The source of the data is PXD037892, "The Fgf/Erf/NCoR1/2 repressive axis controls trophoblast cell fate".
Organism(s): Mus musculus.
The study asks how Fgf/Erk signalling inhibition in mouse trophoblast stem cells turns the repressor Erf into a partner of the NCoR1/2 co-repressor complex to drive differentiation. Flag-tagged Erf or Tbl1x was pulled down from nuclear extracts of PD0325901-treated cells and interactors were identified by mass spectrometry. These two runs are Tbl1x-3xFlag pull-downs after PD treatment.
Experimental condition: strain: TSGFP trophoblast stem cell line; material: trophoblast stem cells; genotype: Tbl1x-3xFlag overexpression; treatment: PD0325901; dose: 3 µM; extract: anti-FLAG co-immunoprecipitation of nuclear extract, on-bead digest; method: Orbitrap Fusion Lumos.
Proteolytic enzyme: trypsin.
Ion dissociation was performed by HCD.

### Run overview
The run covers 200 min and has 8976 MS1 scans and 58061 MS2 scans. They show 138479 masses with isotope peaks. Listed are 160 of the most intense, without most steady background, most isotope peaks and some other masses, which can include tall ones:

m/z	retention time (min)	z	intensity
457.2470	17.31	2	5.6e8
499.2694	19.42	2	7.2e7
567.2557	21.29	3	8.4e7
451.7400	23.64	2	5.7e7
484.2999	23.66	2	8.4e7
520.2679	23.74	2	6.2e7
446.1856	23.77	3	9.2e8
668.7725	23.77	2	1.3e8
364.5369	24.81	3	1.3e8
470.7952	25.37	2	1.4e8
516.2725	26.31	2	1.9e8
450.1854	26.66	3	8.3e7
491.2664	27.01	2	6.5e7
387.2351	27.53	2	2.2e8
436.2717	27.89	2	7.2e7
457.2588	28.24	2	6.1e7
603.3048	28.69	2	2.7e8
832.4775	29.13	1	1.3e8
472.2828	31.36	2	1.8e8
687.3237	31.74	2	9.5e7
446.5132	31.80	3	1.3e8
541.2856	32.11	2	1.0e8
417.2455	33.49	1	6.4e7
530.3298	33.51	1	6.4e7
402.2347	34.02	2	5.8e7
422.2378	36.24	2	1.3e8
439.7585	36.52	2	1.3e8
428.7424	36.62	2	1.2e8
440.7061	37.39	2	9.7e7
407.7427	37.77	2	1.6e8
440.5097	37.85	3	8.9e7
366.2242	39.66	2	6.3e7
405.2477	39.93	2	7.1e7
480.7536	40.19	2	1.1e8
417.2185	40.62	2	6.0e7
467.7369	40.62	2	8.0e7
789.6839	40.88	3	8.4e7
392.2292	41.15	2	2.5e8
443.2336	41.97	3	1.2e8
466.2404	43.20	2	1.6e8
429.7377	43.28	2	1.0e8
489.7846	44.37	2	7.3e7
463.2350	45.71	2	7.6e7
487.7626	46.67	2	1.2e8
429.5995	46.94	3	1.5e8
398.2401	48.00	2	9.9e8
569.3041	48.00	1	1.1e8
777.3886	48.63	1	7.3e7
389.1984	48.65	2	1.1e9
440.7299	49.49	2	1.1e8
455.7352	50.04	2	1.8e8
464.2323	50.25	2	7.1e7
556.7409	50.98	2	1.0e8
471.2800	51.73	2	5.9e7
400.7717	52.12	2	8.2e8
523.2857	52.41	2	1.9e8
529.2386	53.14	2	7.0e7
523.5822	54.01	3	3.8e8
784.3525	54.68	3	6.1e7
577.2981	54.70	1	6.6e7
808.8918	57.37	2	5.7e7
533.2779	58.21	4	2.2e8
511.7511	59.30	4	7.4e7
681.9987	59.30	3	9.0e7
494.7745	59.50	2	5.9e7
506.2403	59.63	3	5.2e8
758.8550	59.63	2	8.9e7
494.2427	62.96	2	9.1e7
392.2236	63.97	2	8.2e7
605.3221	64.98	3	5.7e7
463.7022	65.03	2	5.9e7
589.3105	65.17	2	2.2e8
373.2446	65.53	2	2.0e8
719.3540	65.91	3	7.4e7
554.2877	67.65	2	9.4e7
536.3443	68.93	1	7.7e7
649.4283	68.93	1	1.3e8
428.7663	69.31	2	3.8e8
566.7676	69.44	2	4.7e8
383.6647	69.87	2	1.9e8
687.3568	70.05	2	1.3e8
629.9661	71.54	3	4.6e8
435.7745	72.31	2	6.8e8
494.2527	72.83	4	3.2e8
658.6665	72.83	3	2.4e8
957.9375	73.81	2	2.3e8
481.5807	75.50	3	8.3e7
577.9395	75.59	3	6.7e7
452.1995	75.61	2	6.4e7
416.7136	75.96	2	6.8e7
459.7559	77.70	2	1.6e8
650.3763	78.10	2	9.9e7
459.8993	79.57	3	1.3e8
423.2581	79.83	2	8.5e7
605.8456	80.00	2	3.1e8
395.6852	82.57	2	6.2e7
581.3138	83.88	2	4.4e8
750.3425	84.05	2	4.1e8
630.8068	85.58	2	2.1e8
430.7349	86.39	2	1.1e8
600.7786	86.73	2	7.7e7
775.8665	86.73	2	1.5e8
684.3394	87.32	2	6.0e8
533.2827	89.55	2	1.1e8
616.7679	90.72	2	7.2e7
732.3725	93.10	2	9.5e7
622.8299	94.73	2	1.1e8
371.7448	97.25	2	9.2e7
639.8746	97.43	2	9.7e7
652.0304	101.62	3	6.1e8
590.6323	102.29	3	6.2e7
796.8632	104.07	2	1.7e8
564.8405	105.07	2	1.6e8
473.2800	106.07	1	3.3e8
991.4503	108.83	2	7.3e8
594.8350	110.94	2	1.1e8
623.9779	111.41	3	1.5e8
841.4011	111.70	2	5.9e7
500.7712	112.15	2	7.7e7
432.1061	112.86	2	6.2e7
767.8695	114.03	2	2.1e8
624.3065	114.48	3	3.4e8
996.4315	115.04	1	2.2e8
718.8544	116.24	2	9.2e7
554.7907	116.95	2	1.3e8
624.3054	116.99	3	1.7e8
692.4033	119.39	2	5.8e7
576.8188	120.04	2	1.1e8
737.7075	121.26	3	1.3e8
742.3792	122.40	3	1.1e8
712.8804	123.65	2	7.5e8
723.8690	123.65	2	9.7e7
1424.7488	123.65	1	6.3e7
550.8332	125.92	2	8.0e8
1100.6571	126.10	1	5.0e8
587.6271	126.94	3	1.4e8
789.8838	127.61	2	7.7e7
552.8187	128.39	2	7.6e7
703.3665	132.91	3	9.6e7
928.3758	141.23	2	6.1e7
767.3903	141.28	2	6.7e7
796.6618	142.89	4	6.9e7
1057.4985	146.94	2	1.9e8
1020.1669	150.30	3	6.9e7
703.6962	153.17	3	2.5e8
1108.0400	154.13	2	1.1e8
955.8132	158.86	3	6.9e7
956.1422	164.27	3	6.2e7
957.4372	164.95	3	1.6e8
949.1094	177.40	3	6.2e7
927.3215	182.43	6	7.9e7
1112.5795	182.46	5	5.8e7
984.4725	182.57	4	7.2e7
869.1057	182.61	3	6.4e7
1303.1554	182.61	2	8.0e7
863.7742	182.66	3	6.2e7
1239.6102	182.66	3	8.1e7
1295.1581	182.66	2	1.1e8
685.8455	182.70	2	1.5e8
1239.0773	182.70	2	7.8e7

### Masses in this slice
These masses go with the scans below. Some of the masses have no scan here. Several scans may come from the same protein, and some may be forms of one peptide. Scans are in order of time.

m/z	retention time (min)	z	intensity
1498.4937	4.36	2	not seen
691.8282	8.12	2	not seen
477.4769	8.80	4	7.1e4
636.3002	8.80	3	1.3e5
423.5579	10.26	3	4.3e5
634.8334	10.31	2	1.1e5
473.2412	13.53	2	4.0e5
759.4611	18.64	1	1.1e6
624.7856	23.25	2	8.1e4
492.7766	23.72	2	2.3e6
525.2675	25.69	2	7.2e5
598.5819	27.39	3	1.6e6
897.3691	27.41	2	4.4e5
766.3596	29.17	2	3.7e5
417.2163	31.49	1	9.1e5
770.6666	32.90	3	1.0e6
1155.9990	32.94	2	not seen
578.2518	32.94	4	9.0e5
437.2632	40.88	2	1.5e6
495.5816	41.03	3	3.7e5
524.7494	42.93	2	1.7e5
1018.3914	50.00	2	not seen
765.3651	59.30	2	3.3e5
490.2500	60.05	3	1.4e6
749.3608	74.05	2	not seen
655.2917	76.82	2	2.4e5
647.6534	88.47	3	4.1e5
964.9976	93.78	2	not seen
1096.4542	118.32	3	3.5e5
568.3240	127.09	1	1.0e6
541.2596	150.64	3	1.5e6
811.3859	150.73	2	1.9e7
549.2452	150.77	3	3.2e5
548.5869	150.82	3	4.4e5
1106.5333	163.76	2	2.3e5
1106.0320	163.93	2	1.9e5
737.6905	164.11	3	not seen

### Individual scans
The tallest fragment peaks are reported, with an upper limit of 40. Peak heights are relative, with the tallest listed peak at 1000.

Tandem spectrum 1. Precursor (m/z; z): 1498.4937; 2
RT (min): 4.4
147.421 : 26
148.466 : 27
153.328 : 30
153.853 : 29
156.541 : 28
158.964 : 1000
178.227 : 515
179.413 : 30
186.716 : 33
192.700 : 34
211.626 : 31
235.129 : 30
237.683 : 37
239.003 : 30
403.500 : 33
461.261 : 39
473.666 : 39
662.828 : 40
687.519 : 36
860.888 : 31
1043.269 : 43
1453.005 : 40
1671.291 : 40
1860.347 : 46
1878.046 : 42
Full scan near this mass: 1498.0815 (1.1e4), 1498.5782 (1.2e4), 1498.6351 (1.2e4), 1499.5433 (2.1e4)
Peak labels: -
Peptide call: no confident match

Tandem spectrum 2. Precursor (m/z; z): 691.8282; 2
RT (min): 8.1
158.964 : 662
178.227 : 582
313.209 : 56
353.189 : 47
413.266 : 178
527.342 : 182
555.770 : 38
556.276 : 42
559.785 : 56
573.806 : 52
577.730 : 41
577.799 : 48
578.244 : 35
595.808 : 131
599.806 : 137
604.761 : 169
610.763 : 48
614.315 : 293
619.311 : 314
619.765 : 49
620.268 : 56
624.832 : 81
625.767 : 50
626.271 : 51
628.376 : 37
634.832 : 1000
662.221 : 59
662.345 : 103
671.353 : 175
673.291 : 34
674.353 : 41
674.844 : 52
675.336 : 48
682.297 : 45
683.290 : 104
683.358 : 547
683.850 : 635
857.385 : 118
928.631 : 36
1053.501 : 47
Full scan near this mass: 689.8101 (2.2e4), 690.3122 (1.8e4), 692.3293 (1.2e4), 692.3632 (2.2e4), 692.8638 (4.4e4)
Peak labels: -
Peptide call: no peptide assigned

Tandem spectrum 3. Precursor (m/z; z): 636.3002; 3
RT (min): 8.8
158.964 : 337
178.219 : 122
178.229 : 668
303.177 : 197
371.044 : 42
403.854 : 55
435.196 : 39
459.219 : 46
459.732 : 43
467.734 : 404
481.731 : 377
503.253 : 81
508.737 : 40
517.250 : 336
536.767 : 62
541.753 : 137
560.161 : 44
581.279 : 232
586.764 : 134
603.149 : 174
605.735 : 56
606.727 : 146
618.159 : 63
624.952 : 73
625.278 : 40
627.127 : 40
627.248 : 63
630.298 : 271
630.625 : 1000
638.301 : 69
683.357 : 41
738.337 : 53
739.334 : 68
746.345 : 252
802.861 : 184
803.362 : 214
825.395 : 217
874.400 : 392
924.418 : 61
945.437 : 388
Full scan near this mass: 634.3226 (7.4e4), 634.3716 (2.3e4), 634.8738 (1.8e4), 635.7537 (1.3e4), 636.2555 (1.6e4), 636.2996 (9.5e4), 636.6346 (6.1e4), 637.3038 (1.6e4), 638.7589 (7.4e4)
Peak labels:
303.18 y2 +QR
746.35 y6
874.40 y7 +Q
945.44 y8 +A
541.75 y9^2 +H
739.33 y13^2
825.40 b8
481.73 b9^2 +H
517.25 b10^2 +A
581.28 b11^2 +Q
638.30 b12^2 +N
738.34 b14^2 +AE
802.86 b15^2 +E
508.74 b10-NH3^2
630.30 precursor-H2O^3
630.63 precursor-NH3^3
803.36 b15^2 M+1
Peptide call: RSVSHGSNHAQNAEEQR
Assignment confidence: 99%
Not ruled out: none

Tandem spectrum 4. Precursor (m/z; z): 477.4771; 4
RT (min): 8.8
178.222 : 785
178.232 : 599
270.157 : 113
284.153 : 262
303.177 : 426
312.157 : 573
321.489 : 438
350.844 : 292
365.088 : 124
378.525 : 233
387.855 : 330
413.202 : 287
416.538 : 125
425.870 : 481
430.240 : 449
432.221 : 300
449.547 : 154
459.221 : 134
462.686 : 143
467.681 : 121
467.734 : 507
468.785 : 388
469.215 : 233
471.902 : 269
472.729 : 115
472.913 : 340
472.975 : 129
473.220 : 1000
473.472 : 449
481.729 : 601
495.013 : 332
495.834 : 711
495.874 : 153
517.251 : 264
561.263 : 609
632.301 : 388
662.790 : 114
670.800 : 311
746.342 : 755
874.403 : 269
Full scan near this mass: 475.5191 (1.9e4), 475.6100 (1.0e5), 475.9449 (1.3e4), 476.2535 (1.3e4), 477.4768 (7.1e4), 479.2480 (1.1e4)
Same neutral mass as scan 3, at another charge and at about the same time. Recurring here: that scan's b9^2, b10^2, y2, y6 and y7.
Peak labels:
303.18 y2 +QR
432.22 y3 +E
561.26 y4 +E
632.30 y5 +A
746.34 y6 +N
874.40 y7 +Q
473.22 y8^2 +A
670.80 y12^2
430.24 b4
284.15 b5^2 +H
413.20 b8^2 +GSN
481.73 b9^2 +H
321.49 b9^3
517.25 b10^2 +A
387.86 b11^3 +Q
425.87 b12^3 +N
449.55 b13^3 +A
472.73 b9-H2O^2
472.98 precursor-H2O^4
Peptide call: RSVSHGSNHAQNAEEQR
Assignment confidence: 99%
Not ruled out: none

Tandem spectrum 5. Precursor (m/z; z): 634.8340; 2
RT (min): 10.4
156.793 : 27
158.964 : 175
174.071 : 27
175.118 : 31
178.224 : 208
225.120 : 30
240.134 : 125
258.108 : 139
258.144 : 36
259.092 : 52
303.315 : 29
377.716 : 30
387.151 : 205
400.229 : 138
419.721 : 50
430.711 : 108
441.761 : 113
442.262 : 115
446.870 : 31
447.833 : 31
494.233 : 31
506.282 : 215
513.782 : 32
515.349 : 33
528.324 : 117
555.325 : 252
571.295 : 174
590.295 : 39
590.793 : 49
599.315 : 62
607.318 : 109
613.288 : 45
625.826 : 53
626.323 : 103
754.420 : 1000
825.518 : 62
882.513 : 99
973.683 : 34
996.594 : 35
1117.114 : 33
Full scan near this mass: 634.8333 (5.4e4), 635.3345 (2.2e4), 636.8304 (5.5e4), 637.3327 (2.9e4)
Peak labels:
175.12 y1 +R
400.23 y3 +PQ
528.32 y4 +K
754.42 y6 +PE
377.72 y6^2
882.51 y7 +K
441.76 y7^2
506.28 y8^2 +E
599.32 y10^2 +GE
258.11 b3 +AGE
387.15 b4 +E
625.83 precursor-H2O^2
626.32 precursor-NH3^2
240.13 int EK-H2O
258.14 int EK
259.09 int EE
442.26 y7^2 M+1
Peptide call: AGEEKPEKPQR
Assignment confidence: 99%
Not ruled out: none

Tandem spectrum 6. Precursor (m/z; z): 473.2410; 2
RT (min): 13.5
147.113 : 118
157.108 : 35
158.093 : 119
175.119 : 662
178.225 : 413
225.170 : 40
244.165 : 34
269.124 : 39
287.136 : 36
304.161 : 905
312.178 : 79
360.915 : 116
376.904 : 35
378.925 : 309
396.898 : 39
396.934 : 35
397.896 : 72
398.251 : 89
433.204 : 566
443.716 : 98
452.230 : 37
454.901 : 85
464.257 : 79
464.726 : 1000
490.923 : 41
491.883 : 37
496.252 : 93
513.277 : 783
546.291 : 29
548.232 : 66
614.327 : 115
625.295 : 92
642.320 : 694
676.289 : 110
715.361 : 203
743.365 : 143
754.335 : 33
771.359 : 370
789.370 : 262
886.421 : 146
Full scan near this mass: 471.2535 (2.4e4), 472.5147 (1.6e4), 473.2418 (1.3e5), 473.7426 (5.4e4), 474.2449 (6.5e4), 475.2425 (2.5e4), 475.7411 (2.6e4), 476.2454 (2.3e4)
Peak labels:
175.12 y1 +R
304.16 y2 +E
433.20 y3 +E
548.23 y4 +D
676.29 y5 +Q
789.37 y6 +L
398.25 b3 +RLQ
513.28 b4 +D
642.32 b5 +E
771.36 b6 +E
157.11 y1-H2O
158.09 y1-NH3
287.14 y2-NH3
496.25 b4-NH3
625.30 b5-NH3
754.34 b6-NH3
614.33 a5
743.37 a6
464.73 precursor-NH3^2
Peptide call: RLQDEER
Assignment confidence: 99%
Not ruled out: none

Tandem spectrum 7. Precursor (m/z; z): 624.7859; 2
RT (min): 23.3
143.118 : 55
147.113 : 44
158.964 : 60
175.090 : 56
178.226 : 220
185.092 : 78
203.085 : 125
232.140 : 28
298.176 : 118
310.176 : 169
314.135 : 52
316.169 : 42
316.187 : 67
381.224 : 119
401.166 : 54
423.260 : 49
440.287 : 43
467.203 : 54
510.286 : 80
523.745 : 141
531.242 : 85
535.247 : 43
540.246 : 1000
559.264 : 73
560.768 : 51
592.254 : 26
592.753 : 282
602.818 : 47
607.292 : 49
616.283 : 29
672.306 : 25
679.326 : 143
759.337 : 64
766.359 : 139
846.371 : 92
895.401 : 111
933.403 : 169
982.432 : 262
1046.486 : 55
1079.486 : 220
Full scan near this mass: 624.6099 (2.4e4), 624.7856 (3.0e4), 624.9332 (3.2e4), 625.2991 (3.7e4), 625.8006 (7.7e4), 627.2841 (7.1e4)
Peak labels:
232.14 y2 +GR
535.25 y5 +SSE
672.31 y6 +H
759.34 y7 +S
846.37 y8 +S
933.40 y9 +S
467.20 y9^2
1046.49 y10 +L
523.75 y10^2
559.26 y11^2 +A
203.09 b2 +MA
316.17 b3 +L
175.09 a2
Peptide call: MALSSSHSSEGR
Assignment confidence: 99%
Not ruled out: none

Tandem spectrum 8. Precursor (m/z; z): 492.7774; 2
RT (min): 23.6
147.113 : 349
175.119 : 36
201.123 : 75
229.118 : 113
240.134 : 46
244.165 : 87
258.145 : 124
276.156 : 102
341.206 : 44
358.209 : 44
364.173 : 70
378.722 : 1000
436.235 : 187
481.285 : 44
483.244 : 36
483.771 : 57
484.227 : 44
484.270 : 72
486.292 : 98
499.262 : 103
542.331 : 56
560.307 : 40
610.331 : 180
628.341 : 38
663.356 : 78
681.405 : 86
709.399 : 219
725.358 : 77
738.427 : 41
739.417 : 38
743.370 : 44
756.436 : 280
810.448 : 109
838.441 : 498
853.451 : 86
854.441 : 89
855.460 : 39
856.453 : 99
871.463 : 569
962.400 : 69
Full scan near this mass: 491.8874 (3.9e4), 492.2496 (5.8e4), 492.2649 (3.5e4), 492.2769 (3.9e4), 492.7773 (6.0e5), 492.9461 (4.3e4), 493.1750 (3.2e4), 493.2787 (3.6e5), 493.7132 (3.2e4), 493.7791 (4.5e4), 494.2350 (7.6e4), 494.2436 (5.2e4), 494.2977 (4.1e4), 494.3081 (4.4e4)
Peak labels:
147.11 y1 +K
276.16 y2 +E
486.29 y4 +PL
756.44 y6 +NR
378.72 y6^2
871.46 y7 +D
436.24 y7^2
229.12 b2 +ID
499.26 b4 +NR
709.40 b6 +PL
838.44 b7 +E
258.15 y2-H2O
738.43 y6-H2O
739.42 y6-NH3
853.45 y7-H2O
854.44 y7-NH3
201.12 a2
681.41 a6
810.45 a7
483.77 precursor-H2O^2
481.29 int NRPL
Peptide call: IDNRPLEK
Assignment confidence: 98%
Not ruled out: none

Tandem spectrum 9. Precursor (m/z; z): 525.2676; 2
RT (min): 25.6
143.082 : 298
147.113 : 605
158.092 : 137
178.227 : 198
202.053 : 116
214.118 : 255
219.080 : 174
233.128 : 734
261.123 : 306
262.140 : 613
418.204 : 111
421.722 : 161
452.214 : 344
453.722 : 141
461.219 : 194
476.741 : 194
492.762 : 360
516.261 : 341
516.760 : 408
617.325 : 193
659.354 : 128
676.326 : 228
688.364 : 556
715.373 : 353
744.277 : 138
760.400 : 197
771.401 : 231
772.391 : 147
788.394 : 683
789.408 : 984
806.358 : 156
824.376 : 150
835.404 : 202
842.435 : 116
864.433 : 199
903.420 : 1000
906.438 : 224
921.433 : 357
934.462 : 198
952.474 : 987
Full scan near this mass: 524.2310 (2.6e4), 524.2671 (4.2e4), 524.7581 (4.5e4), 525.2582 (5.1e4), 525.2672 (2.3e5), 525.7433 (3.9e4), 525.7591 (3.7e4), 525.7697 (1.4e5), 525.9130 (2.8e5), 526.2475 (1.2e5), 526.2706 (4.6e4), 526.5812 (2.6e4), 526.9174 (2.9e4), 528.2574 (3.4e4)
Peak labels:
147.11 y1 +K
262.14 y2 +D
676.33 y5 +REE
789.41 y6 +I
952.47 y7 +Y
476.74 y7^2
261.12 b2 +PY
659.35 b5 +IRE
788.39 b6 +E
903.42 b7 +D
452.21 b7^2
771.40 y6-H2O
772.39 y6-NH3
934.46 y7-H2O
233.13 a2
760.40 a6
516.26 precursor-H2O^2
516.76 precursor-H2O^2 M+1
Peptide call: PYIREEDK
Assignment confidence: 99%
Not ruled out: none

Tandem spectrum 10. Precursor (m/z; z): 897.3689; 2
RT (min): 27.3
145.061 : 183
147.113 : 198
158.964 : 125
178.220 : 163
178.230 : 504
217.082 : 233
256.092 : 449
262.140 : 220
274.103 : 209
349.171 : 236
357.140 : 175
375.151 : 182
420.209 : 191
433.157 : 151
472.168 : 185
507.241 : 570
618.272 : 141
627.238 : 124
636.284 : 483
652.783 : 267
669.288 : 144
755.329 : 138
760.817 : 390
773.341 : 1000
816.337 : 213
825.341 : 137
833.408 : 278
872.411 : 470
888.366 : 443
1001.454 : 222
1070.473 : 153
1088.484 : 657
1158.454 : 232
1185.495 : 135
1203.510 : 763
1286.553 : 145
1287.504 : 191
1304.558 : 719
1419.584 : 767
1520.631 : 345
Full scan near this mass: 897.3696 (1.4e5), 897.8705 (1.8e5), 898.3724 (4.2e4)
Peak labels:
147.11 y1 +K
262.14 y2 +D
349.17 y3 +S
420.21 y4 +A
507.24 y5 +S
636.28 y6 +E
773.34 y7 +H
872.41 y8 +V
1001.45 y9 +E
1088.48 y10 +S
1203.51 y11 +D
1304.56 y12 +T
652.78 y12^2
1419.58 y13 +D
1520.63 y14 +T
760.82 y14^2
825.34 y15^2 +E
145.06 b2 +GS
274.10 b3 +E
375.15 b4 +T
1158.45 b11
1287.50 b12 +E
618.27 y6-H2O
755.33 y7-H2O
1070.47 y10-H2O
1185.50 y11-H2O
1286.55 y12-H2O
816.34 y15-H2O^2
256.09 b3-H2O
357.14 b4-H2O
472.17 b5-H2O
888.37 precursor-H2O^2
217.08 int SE
433.16 int SETD
Peptide call: GSETDTDSEVHESASDK
Assignment confidence: 99%
Not ruled out: none

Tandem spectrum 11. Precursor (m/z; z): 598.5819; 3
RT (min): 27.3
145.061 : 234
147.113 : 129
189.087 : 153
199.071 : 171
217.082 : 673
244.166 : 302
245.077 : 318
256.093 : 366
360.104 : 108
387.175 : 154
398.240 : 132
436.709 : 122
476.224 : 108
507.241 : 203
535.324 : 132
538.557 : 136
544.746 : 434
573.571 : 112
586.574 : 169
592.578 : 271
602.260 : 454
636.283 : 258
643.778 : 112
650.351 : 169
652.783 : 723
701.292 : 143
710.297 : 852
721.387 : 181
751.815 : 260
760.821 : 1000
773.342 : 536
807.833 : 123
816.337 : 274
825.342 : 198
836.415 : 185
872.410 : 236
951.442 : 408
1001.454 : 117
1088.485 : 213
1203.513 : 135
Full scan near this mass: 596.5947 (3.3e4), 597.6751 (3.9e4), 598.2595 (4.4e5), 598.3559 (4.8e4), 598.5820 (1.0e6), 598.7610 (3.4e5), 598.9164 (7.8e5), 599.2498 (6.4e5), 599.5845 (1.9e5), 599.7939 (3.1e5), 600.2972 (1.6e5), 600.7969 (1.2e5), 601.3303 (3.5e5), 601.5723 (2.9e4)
Same neutral mass as scan 10, in a different charge state and at about the same time. The peaks in common include scan 10's y7, y8, y9, y10, y11, y12^2, y14^2 and y15^2.
Peak labels:
147.11 y1 +K
507.24 y5
636.28 y6 +E
773.34 y7 +H
387.18 y7^2
872.41 y8 +V
436.71 y8^2
1001.45 y9 +E
1088.49 y10 +S
544.75 y10^2
1203.51 y11 +D
602.26 y11^2
652.78 y12^2 +T
710.30 y13^2 +D
760.82 y14^2 +T
825.34 y15^2 +E
145.06 b2 +GS
643.78 y12-H2O^2
701.29 y13-H2O^2
751.82 y14-H2O^2
816.34 y15-H2O^2
256.09 b3-H2O
592.58 precursor-H2O^3
189.09 int SE-CO
199.07 int SE-H2O
217.08 int SE
Peptide call: GSETDTDSEVHESASDK
Assignment confidence: 99%
Not ruled out: none

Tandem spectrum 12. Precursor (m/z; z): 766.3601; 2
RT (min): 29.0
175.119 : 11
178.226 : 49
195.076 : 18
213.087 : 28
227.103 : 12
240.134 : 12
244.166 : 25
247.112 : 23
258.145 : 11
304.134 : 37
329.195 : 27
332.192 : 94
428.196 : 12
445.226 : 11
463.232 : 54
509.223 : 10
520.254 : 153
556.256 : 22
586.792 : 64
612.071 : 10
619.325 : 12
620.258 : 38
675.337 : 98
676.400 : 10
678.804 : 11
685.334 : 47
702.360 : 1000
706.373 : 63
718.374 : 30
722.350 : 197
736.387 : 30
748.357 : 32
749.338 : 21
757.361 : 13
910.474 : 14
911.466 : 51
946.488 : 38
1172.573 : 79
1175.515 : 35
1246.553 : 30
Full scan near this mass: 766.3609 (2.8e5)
Peak labels:
244.17 y2 +PK
946.49 y9
1172.57 y11 +PE
586.79 y11^2
213.09 b2-H2O
757.36 precursor-H2O^2
Peptide call: ETEPESSAEAEKPK
Assignment confidence: 60%
Not ruled out: something unlisted 40%

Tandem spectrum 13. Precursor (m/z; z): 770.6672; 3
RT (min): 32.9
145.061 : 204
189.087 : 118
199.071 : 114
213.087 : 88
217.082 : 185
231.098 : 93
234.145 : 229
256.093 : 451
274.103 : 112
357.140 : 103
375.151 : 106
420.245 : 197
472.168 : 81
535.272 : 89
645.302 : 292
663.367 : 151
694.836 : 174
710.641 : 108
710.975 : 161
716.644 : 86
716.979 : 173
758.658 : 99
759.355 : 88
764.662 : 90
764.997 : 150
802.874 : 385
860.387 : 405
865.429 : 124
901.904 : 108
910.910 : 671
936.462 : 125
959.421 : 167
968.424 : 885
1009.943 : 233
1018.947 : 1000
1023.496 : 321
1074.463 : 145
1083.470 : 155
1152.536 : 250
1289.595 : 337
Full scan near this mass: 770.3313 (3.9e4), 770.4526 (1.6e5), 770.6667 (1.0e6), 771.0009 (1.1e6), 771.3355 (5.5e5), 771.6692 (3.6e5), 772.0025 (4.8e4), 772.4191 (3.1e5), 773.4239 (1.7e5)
Relative to scan 11, the neutral mass is about 516.26 Da heavier. Shared peaks include that scan's b2. Moved by the same mass, divided by the ion's charge: scan 11's y1 to 663.37 (y6 here), y5 to 1023.50 (y10 here), y6 to 1152.54 (y11 here), y7 to 1289.60 (y12 here), y7^2 to 645.30 (y12^2 here).
Peak labels:
234.15 y2 +SK
420.25 y4 +SV
535.27 y5 +D
663.37 y6 +K
865.43 y8 +SD
936.46 y9 +A
1023.50 y10 +S
1152.54 y11 +E
1289.60 y12 +H
645.30 y12^2
694.84 y13^2 +V
759.36 y14^2 +E
802.87 y15^2 +S
860.39 y16^2 +D
910.91 y17^2 +T
968.42 y18^2 +D
1018.95 y19^2 +T
1083.47 y20^2 +E
145.06 b2 +GS
274.10 b3 +E
375.15 b4 +T
901.90 y17-H2O^2
959.42 y18-H2O^2
1009.94 y19-H2O^2
1074.46 y20-H2O^2
256.09 b3-H2O
357.14 b4-H2O
472.17 b5-H2O
764.66 precursor-H2O^3
765.00 precursor-NH3^3
189.09 int SE-CO
199.07 int SE-H2O
213.09 int ET-H2O
217.08 int SE
231.10 int ET
Peptide call: GSETDTDSEVHESASDKDSVSK
Assignment confidence: 99%
Not ruled out: none

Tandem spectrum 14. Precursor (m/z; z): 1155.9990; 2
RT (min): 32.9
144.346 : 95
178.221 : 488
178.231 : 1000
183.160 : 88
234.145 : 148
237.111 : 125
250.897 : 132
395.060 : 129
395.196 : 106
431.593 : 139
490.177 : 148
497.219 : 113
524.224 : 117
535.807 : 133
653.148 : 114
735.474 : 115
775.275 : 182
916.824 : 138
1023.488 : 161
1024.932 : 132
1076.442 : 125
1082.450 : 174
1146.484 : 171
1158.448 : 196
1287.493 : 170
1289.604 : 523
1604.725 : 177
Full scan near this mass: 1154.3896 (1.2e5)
Peak labels:
234.15 y2 +SK
1023.49 y10
1289.60 y12 +HE
1604.73 y15 +SEV
490.18 b5
1158.45 b11
1287.49 b12 +E
1082.45 b21^2
775.28 b8-H2O
1146.48 precursor-H2O^2
Peptide call: GSETDTDSEVHESASDKDSVSK with an M+1 precursor
Assignment confidence: 90%
Not ruled out: none

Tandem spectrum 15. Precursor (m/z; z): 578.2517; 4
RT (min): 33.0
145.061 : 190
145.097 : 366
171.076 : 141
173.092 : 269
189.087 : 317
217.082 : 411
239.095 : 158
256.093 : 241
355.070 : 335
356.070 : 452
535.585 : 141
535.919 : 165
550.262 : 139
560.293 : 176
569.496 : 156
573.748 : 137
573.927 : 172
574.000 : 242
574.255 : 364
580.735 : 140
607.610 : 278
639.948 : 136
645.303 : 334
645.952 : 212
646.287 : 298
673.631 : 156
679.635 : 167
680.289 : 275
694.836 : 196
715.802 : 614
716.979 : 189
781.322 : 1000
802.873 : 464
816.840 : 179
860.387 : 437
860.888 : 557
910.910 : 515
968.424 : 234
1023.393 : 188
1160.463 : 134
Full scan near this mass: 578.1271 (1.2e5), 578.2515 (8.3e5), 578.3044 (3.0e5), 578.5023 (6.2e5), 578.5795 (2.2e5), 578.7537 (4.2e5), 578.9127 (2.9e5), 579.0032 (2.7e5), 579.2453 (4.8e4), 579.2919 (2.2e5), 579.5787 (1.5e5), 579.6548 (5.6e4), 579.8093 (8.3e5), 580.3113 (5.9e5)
Same neutral mass as scan 13, in a different charge state and at about the same time. The peaks in common include that scan's b2, y12^2, y13^2, y15^2, y16^2, y17^2 and y18^2.
Peak labels:
645.30 y12^2
694.84 y13^2 +V
802.87 y15^2 +SE
535.59 y15^3
860.39 y16^2 +D
573.93 y16^3
910.91 y17^2 +T
607.61 y17^3
968.42 y18^2 +D
645.95 y18^3
679.64 y19^3 +T
145.06 b2 +GS
256.09 b3-H2O
573.75 precursor-H2O^4
574.00 precursor-NH3^4
535.92 y15^3 M+1
574.26 precursor-NH3^4 M+1
646.29 y18^3 M+1
860.89 y16^2 M+1
Peptide call: GSETDTDSEVHESASDKDSVSK
Assignment confidence: 90%
Not ruled out: none

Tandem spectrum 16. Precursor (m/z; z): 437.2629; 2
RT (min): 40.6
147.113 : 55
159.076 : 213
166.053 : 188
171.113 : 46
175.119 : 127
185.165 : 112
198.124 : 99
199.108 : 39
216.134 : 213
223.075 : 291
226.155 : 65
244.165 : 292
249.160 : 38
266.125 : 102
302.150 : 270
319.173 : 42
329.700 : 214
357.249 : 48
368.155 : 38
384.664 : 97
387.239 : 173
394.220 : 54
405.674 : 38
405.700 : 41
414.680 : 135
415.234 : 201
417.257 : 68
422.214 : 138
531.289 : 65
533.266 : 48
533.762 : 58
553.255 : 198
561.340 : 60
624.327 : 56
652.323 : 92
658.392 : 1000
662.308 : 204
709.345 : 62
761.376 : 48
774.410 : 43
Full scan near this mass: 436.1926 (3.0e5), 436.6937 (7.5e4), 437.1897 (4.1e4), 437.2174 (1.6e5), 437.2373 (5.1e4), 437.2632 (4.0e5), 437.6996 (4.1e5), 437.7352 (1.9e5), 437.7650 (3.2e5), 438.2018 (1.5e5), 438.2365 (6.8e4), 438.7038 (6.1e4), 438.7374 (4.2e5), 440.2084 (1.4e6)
Peak labels:
147.11 y1 +K
244.17 y2 +P
357.25 y3 +L
561.34 y5 +GF
658.39 y6 +P
329.70 y6^2
216.13 b2 +SK
226.16 y2-H2O
198.12 b2-H2O
199.11 b2-NH3
302.15 int PGF
415.23 int PGFL
Peptide call: SKPGFLPK
Assignment confidence: 99%
Not ruled out: none

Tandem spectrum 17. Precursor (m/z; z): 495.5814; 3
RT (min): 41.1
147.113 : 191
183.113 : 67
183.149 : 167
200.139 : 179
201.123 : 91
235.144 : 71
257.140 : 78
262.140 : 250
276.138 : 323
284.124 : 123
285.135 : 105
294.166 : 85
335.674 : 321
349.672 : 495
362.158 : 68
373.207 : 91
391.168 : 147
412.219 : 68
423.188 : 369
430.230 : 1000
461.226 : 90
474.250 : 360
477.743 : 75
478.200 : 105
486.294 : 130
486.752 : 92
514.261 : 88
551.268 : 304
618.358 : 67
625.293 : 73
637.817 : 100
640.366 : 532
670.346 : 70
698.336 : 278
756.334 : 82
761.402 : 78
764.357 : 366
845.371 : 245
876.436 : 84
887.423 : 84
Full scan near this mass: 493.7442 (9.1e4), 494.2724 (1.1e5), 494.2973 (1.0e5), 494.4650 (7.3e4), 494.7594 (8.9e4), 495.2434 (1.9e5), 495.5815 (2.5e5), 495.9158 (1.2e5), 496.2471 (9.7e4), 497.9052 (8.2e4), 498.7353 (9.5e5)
Peak labels:
147.11 y1 +K
262.14 y2 +D
430.23 y4 +PA
640.37 y6 +PI
294.17 b2 +RH
551.27 b4 +EQ
276.14 b4^2
698.34 b5 +F
349.67 b5^2
845.37 b6 +M[+15.9949]
423.19 b6^2
412.22 y4-H2O
670.35 a5
474.25 precursor-CH4SO^3
284.12 int PAD
Peptide call: RHEQFM[+15.9949]PIPADK
Assignment confidence: 99%
Not ruled out: none

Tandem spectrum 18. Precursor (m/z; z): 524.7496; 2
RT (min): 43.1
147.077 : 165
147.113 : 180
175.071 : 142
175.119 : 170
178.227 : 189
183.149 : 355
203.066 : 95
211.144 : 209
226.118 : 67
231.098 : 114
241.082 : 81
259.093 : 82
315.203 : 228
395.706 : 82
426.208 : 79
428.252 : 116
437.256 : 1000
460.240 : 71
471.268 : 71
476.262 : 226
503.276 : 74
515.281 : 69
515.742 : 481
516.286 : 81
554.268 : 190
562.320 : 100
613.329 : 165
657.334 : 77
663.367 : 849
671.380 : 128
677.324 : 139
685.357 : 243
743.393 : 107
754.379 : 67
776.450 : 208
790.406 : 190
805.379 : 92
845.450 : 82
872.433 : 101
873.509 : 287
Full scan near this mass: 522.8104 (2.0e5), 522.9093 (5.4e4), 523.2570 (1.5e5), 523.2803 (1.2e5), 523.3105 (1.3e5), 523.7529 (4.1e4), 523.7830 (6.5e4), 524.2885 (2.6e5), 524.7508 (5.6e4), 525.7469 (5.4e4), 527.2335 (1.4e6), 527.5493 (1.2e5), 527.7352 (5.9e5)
Peak labels:
147.11 y1 +K
677.32 y6
790.41 y7 +L
395.71 y7^2
259.09 b2 +EE
241.08 b2-H2O
231.10 a2
515.74 precursor-H2O^2
Peptide call: EELC[+45.9877]RPAGK
Assignment confidence: 60%
Not ruled out: something unlisted 40%
Further peaks fit a co-eluting peptide: SSPITVQTSK (2+, m/z 524.29): b2 175.07, y5 562.32, y6 663.37, y7 776.45, y8 873.51

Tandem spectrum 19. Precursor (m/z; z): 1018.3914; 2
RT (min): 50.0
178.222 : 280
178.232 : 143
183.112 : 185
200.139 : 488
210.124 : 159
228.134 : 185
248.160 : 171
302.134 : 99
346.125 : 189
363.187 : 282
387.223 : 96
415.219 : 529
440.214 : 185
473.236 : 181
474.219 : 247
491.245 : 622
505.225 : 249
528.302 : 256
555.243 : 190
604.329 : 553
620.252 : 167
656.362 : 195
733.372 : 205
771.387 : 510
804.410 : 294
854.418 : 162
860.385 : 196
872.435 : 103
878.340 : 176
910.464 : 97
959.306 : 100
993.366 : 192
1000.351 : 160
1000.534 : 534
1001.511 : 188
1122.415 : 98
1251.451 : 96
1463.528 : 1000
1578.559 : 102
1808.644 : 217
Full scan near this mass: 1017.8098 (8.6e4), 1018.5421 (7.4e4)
Peak labels:
505.23 y5
620.25 y6 +D
878.34 y8 +EE
993.37 y9 +D
1122.42 y10 +E
1251.45 y11 +E
1463.53 y13 +PD
1578.56 y14 +D
1808.64 y16 +TE
228.13 b2 +QV
210.12 b2-H2O
440.21 b4-H2O
555.24 b5-H2O
200.14 a2
346.13 int TED
Peptide call: QVTEDPDEEDEEDGDEGK
Assignment confidence: 99%
Not ruled out: none

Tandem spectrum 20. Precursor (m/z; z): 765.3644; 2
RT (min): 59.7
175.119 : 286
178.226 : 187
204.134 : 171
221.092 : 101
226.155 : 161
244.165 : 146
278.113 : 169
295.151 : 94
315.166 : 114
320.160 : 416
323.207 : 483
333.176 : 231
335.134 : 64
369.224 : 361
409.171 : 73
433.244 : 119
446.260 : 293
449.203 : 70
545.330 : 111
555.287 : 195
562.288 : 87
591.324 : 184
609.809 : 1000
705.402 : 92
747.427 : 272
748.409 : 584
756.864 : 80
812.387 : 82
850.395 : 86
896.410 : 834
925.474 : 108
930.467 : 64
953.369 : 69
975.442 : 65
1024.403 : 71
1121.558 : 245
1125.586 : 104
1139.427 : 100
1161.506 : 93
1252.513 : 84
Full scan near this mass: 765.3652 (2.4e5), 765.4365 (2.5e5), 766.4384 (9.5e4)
Peak labels:
175.12 y1 +R
369.22 y3 +PP
555.29 y5 +GE
896.41 y8 +PED
1121.56 y10 +PK
609.81 y11^2 +P
409.17 b4
975.44 b9
1161.51 b11 +GE
323.21 int PPK
Peptide call: [-17.0265]-QAEPPKPEDGEPPR
Assignment confidence: 90%
Not ruled out: none

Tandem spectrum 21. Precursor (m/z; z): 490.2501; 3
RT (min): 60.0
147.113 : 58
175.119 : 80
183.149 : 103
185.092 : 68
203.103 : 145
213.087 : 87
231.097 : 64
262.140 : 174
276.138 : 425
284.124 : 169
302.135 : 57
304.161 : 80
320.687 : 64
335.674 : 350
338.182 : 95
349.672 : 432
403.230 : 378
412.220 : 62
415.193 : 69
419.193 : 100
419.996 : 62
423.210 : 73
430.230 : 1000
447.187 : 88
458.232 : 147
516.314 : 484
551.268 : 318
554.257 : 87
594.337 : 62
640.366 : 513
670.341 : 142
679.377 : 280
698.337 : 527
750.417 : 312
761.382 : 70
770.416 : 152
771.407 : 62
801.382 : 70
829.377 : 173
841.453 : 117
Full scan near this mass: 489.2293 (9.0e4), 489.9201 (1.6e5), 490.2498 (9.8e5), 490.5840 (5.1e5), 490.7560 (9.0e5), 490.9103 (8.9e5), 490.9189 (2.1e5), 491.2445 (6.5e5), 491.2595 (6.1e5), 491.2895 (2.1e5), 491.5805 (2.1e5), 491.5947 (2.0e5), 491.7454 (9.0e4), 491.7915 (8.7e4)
Compared with scan 17, this peptide measures about 15.99 Da lighter. Recurring here: scan 17's b4, b4^2, b5, b5^2, y1, y2, y4 and y6. Shifted by that mass, divided by the ion's charge: scan 17's b6 to 829.38, b6^2 to 415.19.
Peak labels:
147.11 y1 +K
262.14 y2 +D
430.23 y4 +PA
640.37 y6 +PI
320.69 y6^2
771.41 y7 +M
423.21 b3 +RHE
551.27 b4 +Q
276.14 b4^2
698.34 b5 +F
349.67 b5^2
829.38 b6 +M
415.19 b6^2
412.22 y4-H2O
203.10 b3-H2O^2
670.34 a5
801.38 a6
284.12 int PAD
Peptide call: RHEQFMPIPADK
Assignment confidence: 99%
Not ruled out: none

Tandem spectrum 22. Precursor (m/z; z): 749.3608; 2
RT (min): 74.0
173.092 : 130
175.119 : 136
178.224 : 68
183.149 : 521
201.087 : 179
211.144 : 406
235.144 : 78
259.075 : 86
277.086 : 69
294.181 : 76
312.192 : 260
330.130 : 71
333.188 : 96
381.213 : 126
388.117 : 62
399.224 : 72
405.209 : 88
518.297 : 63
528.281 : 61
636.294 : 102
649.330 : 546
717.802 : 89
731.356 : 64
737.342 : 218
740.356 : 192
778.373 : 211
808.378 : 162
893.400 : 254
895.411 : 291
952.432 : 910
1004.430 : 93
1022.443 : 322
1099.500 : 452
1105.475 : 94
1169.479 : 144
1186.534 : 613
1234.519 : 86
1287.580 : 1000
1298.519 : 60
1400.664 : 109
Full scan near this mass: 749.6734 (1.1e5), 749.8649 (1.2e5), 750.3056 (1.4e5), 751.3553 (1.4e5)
Peak labels:
175.12 y1 +R
333.19 y3 +GT
636.29 y6 +SSE
737.34 y7 +T
808.38 y8 +A
895.41 y9 +S
952.43 y10 +G
1099.50 y11 +F
1186.53 y12 +S
1287.58 y13 +T
1400.66 y14 +L
211.14 b2 +PL
312.19 b3 +T
399.22 b4 +S
294.18 b3-H2O
381.21 b4-H2O
528.28 b5-H2O
183.15 a2
740.36 precursor-H2O^2
173.09 int AT
Peptide call: PLTSFGSATSSEGTR
Assignment confidence: 99%
Not ruled out: none

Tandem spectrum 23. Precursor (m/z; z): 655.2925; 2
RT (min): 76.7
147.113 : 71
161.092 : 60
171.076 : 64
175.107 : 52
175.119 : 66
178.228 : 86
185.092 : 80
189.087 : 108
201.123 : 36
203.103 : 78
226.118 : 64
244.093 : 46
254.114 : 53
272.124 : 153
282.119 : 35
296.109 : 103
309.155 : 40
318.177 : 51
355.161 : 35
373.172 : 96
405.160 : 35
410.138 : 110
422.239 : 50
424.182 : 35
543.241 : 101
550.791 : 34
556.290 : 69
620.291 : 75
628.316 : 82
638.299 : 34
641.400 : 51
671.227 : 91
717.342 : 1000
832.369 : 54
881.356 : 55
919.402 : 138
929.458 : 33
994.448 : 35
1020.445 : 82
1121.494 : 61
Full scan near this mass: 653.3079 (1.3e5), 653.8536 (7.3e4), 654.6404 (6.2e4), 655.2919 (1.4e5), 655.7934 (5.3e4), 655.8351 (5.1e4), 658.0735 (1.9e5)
Peak labels:
147.11 y1 +K
296.11 y2 +C[+45.9877]
620.29 y5 +PNI
717.34 y6 +P
832.37 y7 +D
919.40 y8 +S
1020.45 y9 +T
1121.49 y10 +T
189.09 b2 +ST
171.08 b2-H2O
272.12 b3-H2O
373.17 b4-H2O
161.09 a2
175.11 int TT-CO
185.09 int TT-H2O
203.10 int TT
309.16 int PPN
405.16 int TTSD
422.24 int PPNI
424.18 int DPPN
Peptide call: STTTSDPPNIC[+45.9877]K
Assignment confidence: 99%
Not ruled out: none

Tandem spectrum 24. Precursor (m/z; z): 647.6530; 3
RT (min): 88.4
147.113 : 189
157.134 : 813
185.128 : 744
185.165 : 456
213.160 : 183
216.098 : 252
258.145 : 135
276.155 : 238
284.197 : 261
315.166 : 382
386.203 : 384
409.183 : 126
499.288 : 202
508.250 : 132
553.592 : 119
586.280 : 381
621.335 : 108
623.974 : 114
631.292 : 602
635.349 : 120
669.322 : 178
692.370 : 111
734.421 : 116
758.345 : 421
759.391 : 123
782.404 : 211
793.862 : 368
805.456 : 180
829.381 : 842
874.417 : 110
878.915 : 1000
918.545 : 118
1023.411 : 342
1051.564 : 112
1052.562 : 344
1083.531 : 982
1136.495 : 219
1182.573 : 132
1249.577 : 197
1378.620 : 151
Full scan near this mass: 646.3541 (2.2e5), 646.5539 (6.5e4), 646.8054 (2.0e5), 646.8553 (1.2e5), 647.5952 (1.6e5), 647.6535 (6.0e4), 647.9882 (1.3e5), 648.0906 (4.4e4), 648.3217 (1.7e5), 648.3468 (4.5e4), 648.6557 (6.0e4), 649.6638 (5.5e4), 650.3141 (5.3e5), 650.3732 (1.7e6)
Peak labels:
147.11 y1 +K
276.16 y2 +E
631.29 y5 +PEE
759.39 y6 +K
874.42 y7 +D
1023.41 y8 +C[+45.9877]
1136.50 y9 +L
1249.58 y10 +L
1378.62 y11 +E
758.35 y12^2 +H
793.86 y13^2 +A
829.38 y14^2 +A
878.92 y15^2 +V
586.28 y15^3
623.97 y16^3 +L
185.13 b2 +AL
284.20 b3 +V
692.37 b7
805.46 b8 +L
918.55 b9 +L
1182.57 b11 +C[+45.9877]D
258.15 y2-H2O
157.13 a2
185.17 int LV-CO
213.16 int LV
409.18 int AAHE
Peptide call: ALVAAHELLC[+45.9877]DKPEEEK
Assignment confidence: 99%
Not ruled out: none

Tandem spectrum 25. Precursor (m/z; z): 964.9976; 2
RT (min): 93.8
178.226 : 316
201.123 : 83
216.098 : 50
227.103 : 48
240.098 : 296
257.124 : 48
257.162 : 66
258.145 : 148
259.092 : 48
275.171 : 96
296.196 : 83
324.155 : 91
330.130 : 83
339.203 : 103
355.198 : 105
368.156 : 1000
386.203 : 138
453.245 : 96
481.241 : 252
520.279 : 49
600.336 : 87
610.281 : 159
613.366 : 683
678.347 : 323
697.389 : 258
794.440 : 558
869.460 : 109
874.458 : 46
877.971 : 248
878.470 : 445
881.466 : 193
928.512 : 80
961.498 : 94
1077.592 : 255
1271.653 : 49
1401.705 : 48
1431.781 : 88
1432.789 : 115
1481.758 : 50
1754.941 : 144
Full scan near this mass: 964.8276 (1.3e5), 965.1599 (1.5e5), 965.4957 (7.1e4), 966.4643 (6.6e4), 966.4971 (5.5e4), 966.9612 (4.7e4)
Peak labels:
275.17 y2 +QK
613.37 y5 +PLQ
928.51 y8 +DSL
1271.65 y11 +NTQ
201.12 b2 +VT
257.16 y2-H2O
258.15 y2-NH3
386.20 y3-NH3
520.28 y9-NH3^2
296.20 b3-H2O
Peptide call: VTLSQENTQDSLPLQQK
Assignment confidence: 90%
Not ruled out: none

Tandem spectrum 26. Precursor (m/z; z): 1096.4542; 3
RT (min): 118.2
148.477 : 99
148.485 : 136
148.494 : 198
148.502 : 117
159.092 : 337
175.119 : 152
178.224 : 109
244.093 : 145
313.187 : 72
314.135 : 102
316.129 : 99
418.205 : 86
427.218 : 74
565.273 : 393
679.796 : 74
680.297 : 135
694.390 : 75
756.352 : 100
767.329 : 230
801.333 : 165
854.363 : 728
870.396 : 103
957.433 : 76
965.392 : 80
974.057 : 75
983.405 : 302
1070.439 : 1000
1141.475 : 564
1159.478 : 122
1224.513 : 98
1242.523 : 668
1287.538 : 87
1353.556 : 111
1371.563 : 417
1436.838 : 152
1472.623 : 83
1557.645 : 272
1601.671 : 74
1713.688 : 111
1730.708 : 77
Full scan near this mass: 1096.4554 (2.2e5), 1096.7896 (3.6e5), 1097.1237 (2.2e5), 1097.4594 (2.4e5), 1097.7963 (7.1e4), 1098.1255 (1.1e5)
Peak labels:
175.12 y1 +R
418.21 y3 +NE
565.27 y4 +F
680.30 y5 +D
767.33 y6 +S
854.36 y7 +S
983.41 y8 +E
1070.44 y9 +S
1141.48 y10 +A
1242.52 y11 +T
1371.56 y12 +E
1557.65 y13 +W
965.39 y16^2 +NEE
314.14 b3 +TPD
427.22 b4 +L
756.35 b7 +SNQ
870.40 b8 +N
957.43 b9 +S
1159.48 b11 +SD
1287.54 b12 +Q
1472.62 b14 +AN
1601.67 b15 +E
1730.71 b16 +E
1224.51 y11-H2O
1353.56 y12-H2O
1713.69 b16-NH3
244.09 int DQ
316.13 int EW
159.09 Imm-W
Peptide call: TPDLSNQNSSDQANEEWETASESSDFNER
Assignment confidence: 99%
Not ruled out: none

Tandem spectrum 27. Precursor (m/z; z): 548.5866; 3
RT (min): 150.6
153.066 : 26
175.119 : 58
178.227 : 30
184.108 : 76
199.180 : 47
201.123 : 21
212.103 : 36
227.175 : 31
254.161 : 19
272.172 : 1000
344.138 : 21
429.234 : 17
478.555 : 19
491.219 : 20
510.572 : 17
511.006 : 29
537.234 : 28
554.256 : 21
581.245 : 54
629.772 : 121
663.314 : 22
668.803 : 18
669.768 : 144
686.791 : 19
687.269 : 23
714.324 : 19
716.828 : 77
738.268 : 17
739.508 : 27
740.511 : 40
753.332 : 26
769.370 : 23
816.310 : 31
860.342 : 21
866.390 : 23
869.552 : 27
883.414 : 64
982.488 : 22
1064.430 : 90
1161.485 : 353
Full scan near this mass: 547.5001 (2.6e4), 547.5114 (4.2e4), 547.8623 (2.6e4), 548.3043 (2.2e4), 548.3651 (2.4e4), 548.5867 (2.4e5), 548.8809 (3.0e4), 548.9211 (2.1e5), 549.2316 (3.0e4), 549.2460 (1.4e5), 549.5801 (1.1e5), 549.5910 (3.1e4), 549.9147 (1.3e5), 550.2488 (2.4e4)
Peak labels:
175.12 y1 +R
272.17 y2 +P
663.31 y5 +FED
716.83 y12^2
510.57 y13^3 +P
212.10 b2 +NP
254.16 y2-H2O
714.32 b7-NH3
184.11 a2
Peptide call: NPPGFAFVEFEDPR, carrying a sodium ion in place of a proton (+21.982 Da) at an undetermined site
Assignment confidence: 40%
Not ruled out: something unlisted 60%

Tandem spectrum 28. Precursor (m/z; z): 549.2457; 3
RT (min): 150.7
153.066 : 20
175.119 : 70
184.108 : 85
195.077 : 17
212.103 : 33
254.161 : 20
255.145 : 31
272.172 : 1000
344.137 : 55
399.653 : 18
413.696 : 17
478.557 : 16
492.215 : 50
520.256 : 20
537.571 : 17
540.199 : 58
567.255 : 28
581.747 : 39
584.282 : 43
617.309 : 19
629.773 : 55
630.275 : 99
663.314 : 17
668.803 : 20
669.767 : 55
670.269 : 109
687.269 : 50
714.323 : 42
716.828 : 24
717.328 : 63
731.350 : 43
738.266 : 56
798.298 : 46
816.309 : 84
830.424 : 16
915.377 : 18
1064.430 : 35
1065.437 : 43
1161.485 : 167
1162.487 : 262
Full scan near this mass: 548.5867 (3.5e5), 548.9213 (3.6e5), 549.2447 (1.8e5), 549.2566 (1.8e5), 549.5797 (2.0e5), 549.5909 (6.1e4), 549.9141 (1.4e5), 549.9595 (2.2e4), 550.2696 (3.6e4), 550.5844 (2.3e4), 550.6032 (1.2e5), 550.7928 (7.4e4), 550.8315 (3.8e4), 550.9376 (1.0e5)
Peak labels: -
Peptide call: not identified

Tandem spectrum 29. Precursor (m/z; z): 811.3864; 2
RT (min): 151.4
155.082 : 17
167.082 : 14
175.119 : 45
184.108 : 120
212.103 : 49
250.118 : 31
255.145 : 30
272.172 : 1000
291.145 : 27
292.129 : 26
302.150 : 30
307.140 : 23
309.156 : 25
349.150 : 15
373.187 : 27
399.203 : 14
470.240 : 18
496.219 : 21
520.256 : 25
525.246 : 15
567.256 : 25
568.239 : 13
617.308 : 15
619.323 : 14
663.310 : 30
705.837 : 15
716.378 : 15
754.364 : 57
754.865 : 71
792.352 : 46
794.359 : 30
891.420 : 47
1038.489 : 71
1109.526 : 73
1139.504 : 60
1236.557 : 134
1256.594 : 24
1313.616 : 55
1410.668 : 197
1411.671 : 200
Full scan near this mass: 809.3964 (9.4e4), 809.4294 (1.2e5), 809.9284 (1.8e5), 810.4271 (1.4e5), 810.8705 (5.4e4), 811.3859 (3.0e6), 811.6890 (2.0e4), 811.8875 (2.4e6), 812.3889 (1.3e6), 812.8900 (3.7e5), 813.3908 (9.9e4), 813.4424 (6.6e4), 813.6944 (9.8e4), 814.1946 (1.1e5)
Peak labels:
175.12 y1 +R
272.17 y2 +P
663.31 y5 +FED
792.35 y6 +E
891.42 y7 +V
1038.49 y8 +F
1109.53 y9 +A
1256.59 y10 +F
1313.62 y11 +G
1410.67 y12 +P
705.84 y12^2
754.36 y13^2 +P
212.10 b2 +NP
309.16 b3 +P
255.15 y2-NH3
291.15 b3-H2O
292.13 b3-NH3
349.15 b4-NH3
496.22 b5-NH3
567.26 b6-NH3
184.11 a2
155.08 int PG
302.15 int PGF
373.19 int PGFA
399.20 int PPGF
470.24 int PPGFA
520.26 int PGFAF
617.31 int PPGFAF
619.32 int PGFAFV
754.87 y13^2 M+1
1411.67 y12 M+1
Peptide call: NPPGFAFVEFEDPR
Assignment confidence: 99%
Not ruled out: none

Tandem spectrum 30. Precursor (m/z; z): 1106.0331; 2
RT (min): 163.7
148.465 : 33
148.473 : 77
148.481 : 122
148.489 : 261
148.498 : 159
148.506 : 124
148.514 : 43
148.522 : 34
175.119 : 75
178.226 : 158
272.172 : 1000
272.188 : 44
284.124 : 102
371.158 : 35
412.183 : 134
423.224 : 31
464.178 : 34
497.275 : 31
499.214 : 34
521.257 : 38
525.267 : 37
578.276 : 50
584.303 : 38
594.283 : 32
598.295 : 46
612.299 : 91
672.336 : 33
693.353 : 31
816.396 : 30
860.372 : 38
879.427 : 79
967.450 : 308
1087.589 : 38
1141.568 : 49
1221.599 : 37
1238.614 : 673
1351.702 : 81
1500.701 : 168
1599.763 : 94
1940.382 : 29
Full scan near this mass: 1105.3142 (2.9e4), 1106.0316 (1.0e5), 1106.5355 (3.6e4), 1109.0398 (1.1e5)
Peak labels:
175.12 y1 +R
272.17 y2 +P
598.30 y5 +PND
816.40 y7 +AF
1141.57 y10 +PVE
1238.61 y11 +P
1351.70 y12 +L
1500.70 y13 +C[+45.9877]
1599.76 y14 +V
371.16 b4
499.21 b5 +Q
612.30 b6 +L
860.37 b8 +VC[+45.9877]
1221.60 y11-NH3
594.28 b6-H2O
693.35 b7-H2O
584.30 a6
284.12 int PGE
412.18 int PGEQ
423.22 int PPVE
525.27 int PGEQL
Peptide call: SPGEQLVC[+45.9877]LPPVEAFPNDPR
Assignment confidence: 99%
Not ruled out: none

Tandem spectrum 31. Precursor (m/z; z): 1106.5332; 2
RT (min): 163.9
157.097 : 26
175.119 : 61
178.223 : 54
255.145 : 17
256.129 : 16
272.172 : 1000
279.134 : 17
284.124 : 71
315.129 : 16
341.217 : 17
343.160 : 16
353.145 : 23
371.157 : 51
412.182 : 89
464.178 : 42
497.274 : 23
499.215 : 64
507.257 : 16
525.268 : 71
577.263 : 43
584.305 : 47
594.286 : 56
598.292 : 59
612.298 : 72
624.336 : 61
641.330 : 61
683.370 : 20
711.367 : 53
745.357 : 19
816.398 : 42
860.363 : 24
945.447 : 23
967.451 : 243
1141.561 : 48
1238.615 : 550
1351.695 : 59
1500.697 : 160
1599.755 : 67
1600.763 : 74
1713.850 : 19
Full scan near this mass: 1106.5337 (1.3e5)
Peak labels:
175.12 y1 +R
272.17 y2 +P
598.29 y5 +PND
745.36 y6 +F
816.40 y7 +A
945.45 y8 +E
1141.56 y10 +PV
1238.62 y11 +P
1351.70 y12 +L
1500.70 y13 +C[+45.9877]
1599.76 y14 +V
371.16 b4
499.22 b5 +Q
612.30 b6 +L
711.37 b7 +V
860.36 b8 +C[+45.9877]
255.15 y2-NH3
353.15 b4-H2O
594.29 b6-H2O
157.10 a2
343.16 a4
584.31 a6
683.37 a7
284.12 int PGE
315.13 int GEQ
341.22 int QLV
412.18 int PGEQ
525.27 int PGEQL
624.34 int PGEQLV
641.33 int PPVEAF
1600.76 y14 M+1
Peptide call: SPGEQLVC[+45.9877]LPPVEAFPNDPR with an M+1 precursor
Assignment confidence: 99%
Not ruled out: none

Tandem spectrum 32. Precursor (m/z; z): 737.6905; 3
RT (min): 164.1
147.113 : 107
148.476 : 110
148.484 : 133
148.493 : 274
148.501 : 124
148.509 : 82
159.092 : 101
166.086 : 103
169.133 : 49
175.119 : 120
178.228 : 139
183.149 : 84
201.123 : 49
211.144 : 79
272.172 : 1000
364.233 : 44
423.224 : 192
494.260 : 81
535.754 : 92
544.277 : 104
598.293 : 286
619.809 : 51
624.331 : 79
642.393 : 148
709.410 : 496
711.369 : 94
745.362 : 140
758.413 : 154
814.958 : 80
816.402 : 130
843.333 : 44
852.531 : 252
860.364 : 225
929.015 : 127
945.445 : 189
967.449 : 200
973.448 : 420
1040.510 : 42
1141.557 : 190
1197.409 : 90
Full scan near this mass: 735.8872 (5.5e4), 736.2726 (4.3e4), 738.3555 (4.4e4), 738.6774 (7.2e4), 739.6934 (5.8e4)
The same neutral mass as scan 30, at another charge and at about the same time. Shared peaks include that scan's b8, y1, y2, y5, y7 and y10.
Peak labels:
175.12 y1 +R
272.17 y2 +P
598.29 y5 +PND
745.36 y6 +F
816.40 y7 +A
945.45 y8 +E
1141.56 y10 +PV
619.81 y11^2 +P
711.37 b7
860.36 b8 +C[+45.9877]
973.45 b9 +L
843.33 b8-NH3
183.15 int LP-CO
211.14 int LP
423.22 int PPVE
494.26 int PPVEA
544.28 int PVEAF
624.33 int PGEQLV
Peptide call: SPGEQLVC[+45.9877]LPPVEAFPNDPR
Assignment confidence: 99%
Not ruled out: none

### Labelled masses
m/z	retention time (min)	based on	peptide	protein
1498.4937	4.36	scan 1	unknown	-
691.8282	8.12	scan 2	unknown	-
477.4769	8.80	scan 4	RSVSHGSNHAQNAEEQR	Prrc2c
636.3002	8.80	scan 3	RSVSHGSNHAQNAEEQR	Prrc2c
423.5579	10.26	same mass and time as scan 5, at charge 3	AGEEKPEKPQR	Pcnp
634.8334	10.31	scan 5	AGEEKPEKPQR	Pcnp
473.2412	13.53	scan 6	RLQDEER	Prrc2c
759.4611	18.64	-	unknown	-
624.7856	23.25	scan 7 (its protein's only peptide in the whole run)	MALSSSHSSEGR	Ect2 (rests on one peptide)
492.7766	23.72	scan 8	IDNRPLEK	Prrc2c
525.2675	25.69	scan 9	PYIREEDK	Prrc2c
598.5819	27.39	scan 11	GSETDTDSEVHESASDK	Prrc2c
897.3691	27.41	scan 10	GSETDTDSEVHESASDK	Prrc2c
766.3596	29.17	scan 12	ETEPESSAEAEKPK (uncertain)	Cebpz, if the peptide is right
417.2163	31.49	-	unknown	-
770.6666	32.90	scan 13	GSETDTDSEVHESASDKDSVSK	Prrc2c
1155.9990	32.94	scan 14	GSETDTDSEVHESASDKDSVSK with an M+1 precursor	Prrc2c
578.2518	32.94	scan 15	GSETDTDSEVHESASDKDSVSK	Prrc2c
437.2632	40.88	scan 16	SKPGFLPK	Prrc2c
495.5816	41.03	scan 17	RHEQFM[+15.9949]PIPADK	Prrc2c
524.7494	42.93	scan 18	EELC[+45.9877]RPAGK (uncertain)	Cdc6, if the peptide is right
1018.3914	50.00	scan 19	QVTEDPDEEDEEDGDEGK	Cebpz
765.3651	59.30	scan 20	[-17.0265]-QAEPPKPEDGEPPR	Prrc2c
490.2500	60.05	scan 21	RHEQFMPIPADK	Prrc2c
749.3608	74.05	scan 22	PLTSFGSATSSEGTR	Prrc2c
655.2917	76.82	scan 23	STTTSDPPNIC[+45.9877]K	Prrc2c
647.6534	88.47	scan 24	ALVAAHELLC[+45.9877]DKPEEEK	Cebpz
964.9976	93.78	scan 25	VTLSQENTQDSLPLQQK	Cdc6
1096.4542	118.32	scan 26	TPDLSNQNSSDQANEEWETASESSDFNER	Prrc2c
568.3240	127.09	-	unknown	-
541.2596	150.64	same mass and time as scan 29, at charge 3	NPPGFAFVEFEDPR	Srsf7 (or a close relative)
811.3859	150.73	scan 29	NPPGFAFVEFEDPR	Srsf7 (or a close relative)
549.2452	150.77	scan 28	unknown	-
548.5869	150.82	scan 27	NPPGFAFVEFEDPR with a sodium ion in place of a proton (+21.982 Da) (unlocalised) (only a guess)	Srsf7 (or a close relative), if the peptide is right
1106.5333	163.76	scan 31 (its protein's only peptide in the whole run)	SPGEQLVC[+45.9877]LPPVEAFPNDPR with an M+1 precursor	Tasor (rests on one peptide)
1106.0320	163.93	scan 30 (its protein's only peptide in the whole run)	SPGEQLVC[+45.9877]LPPVEAFPNDPR	Tasor (rests on one peptide)
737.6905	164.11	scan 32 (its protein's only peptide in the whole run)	SPGEQLVC[+45.9877]LPPVEAFPNDPR	Tasor (rests on one peptide)

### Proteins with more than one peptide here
- Scans 3, 4, 6, 8, 9, 10, 11, 13, 14, 15, 16, 17, 20, 21, 22, 23 and 26: 12 peptides of Protein PRRC2C (Prrc2c, Q3TLH4). These scans cover residues 898-914, 1235-1256, 1286-1309, 1352-1377, 1452-1480, 1665-1671, 1978-1992 and 2282-2293 of its 2846 residues.
- Scans 19 and 24: 2 peptides of CCAAT/enhancer-binding protein zeta (Cebpz, P53569). These scans cover residues 20-37 and 365-381 of its 1052 residues. Scan 12 may belong here too.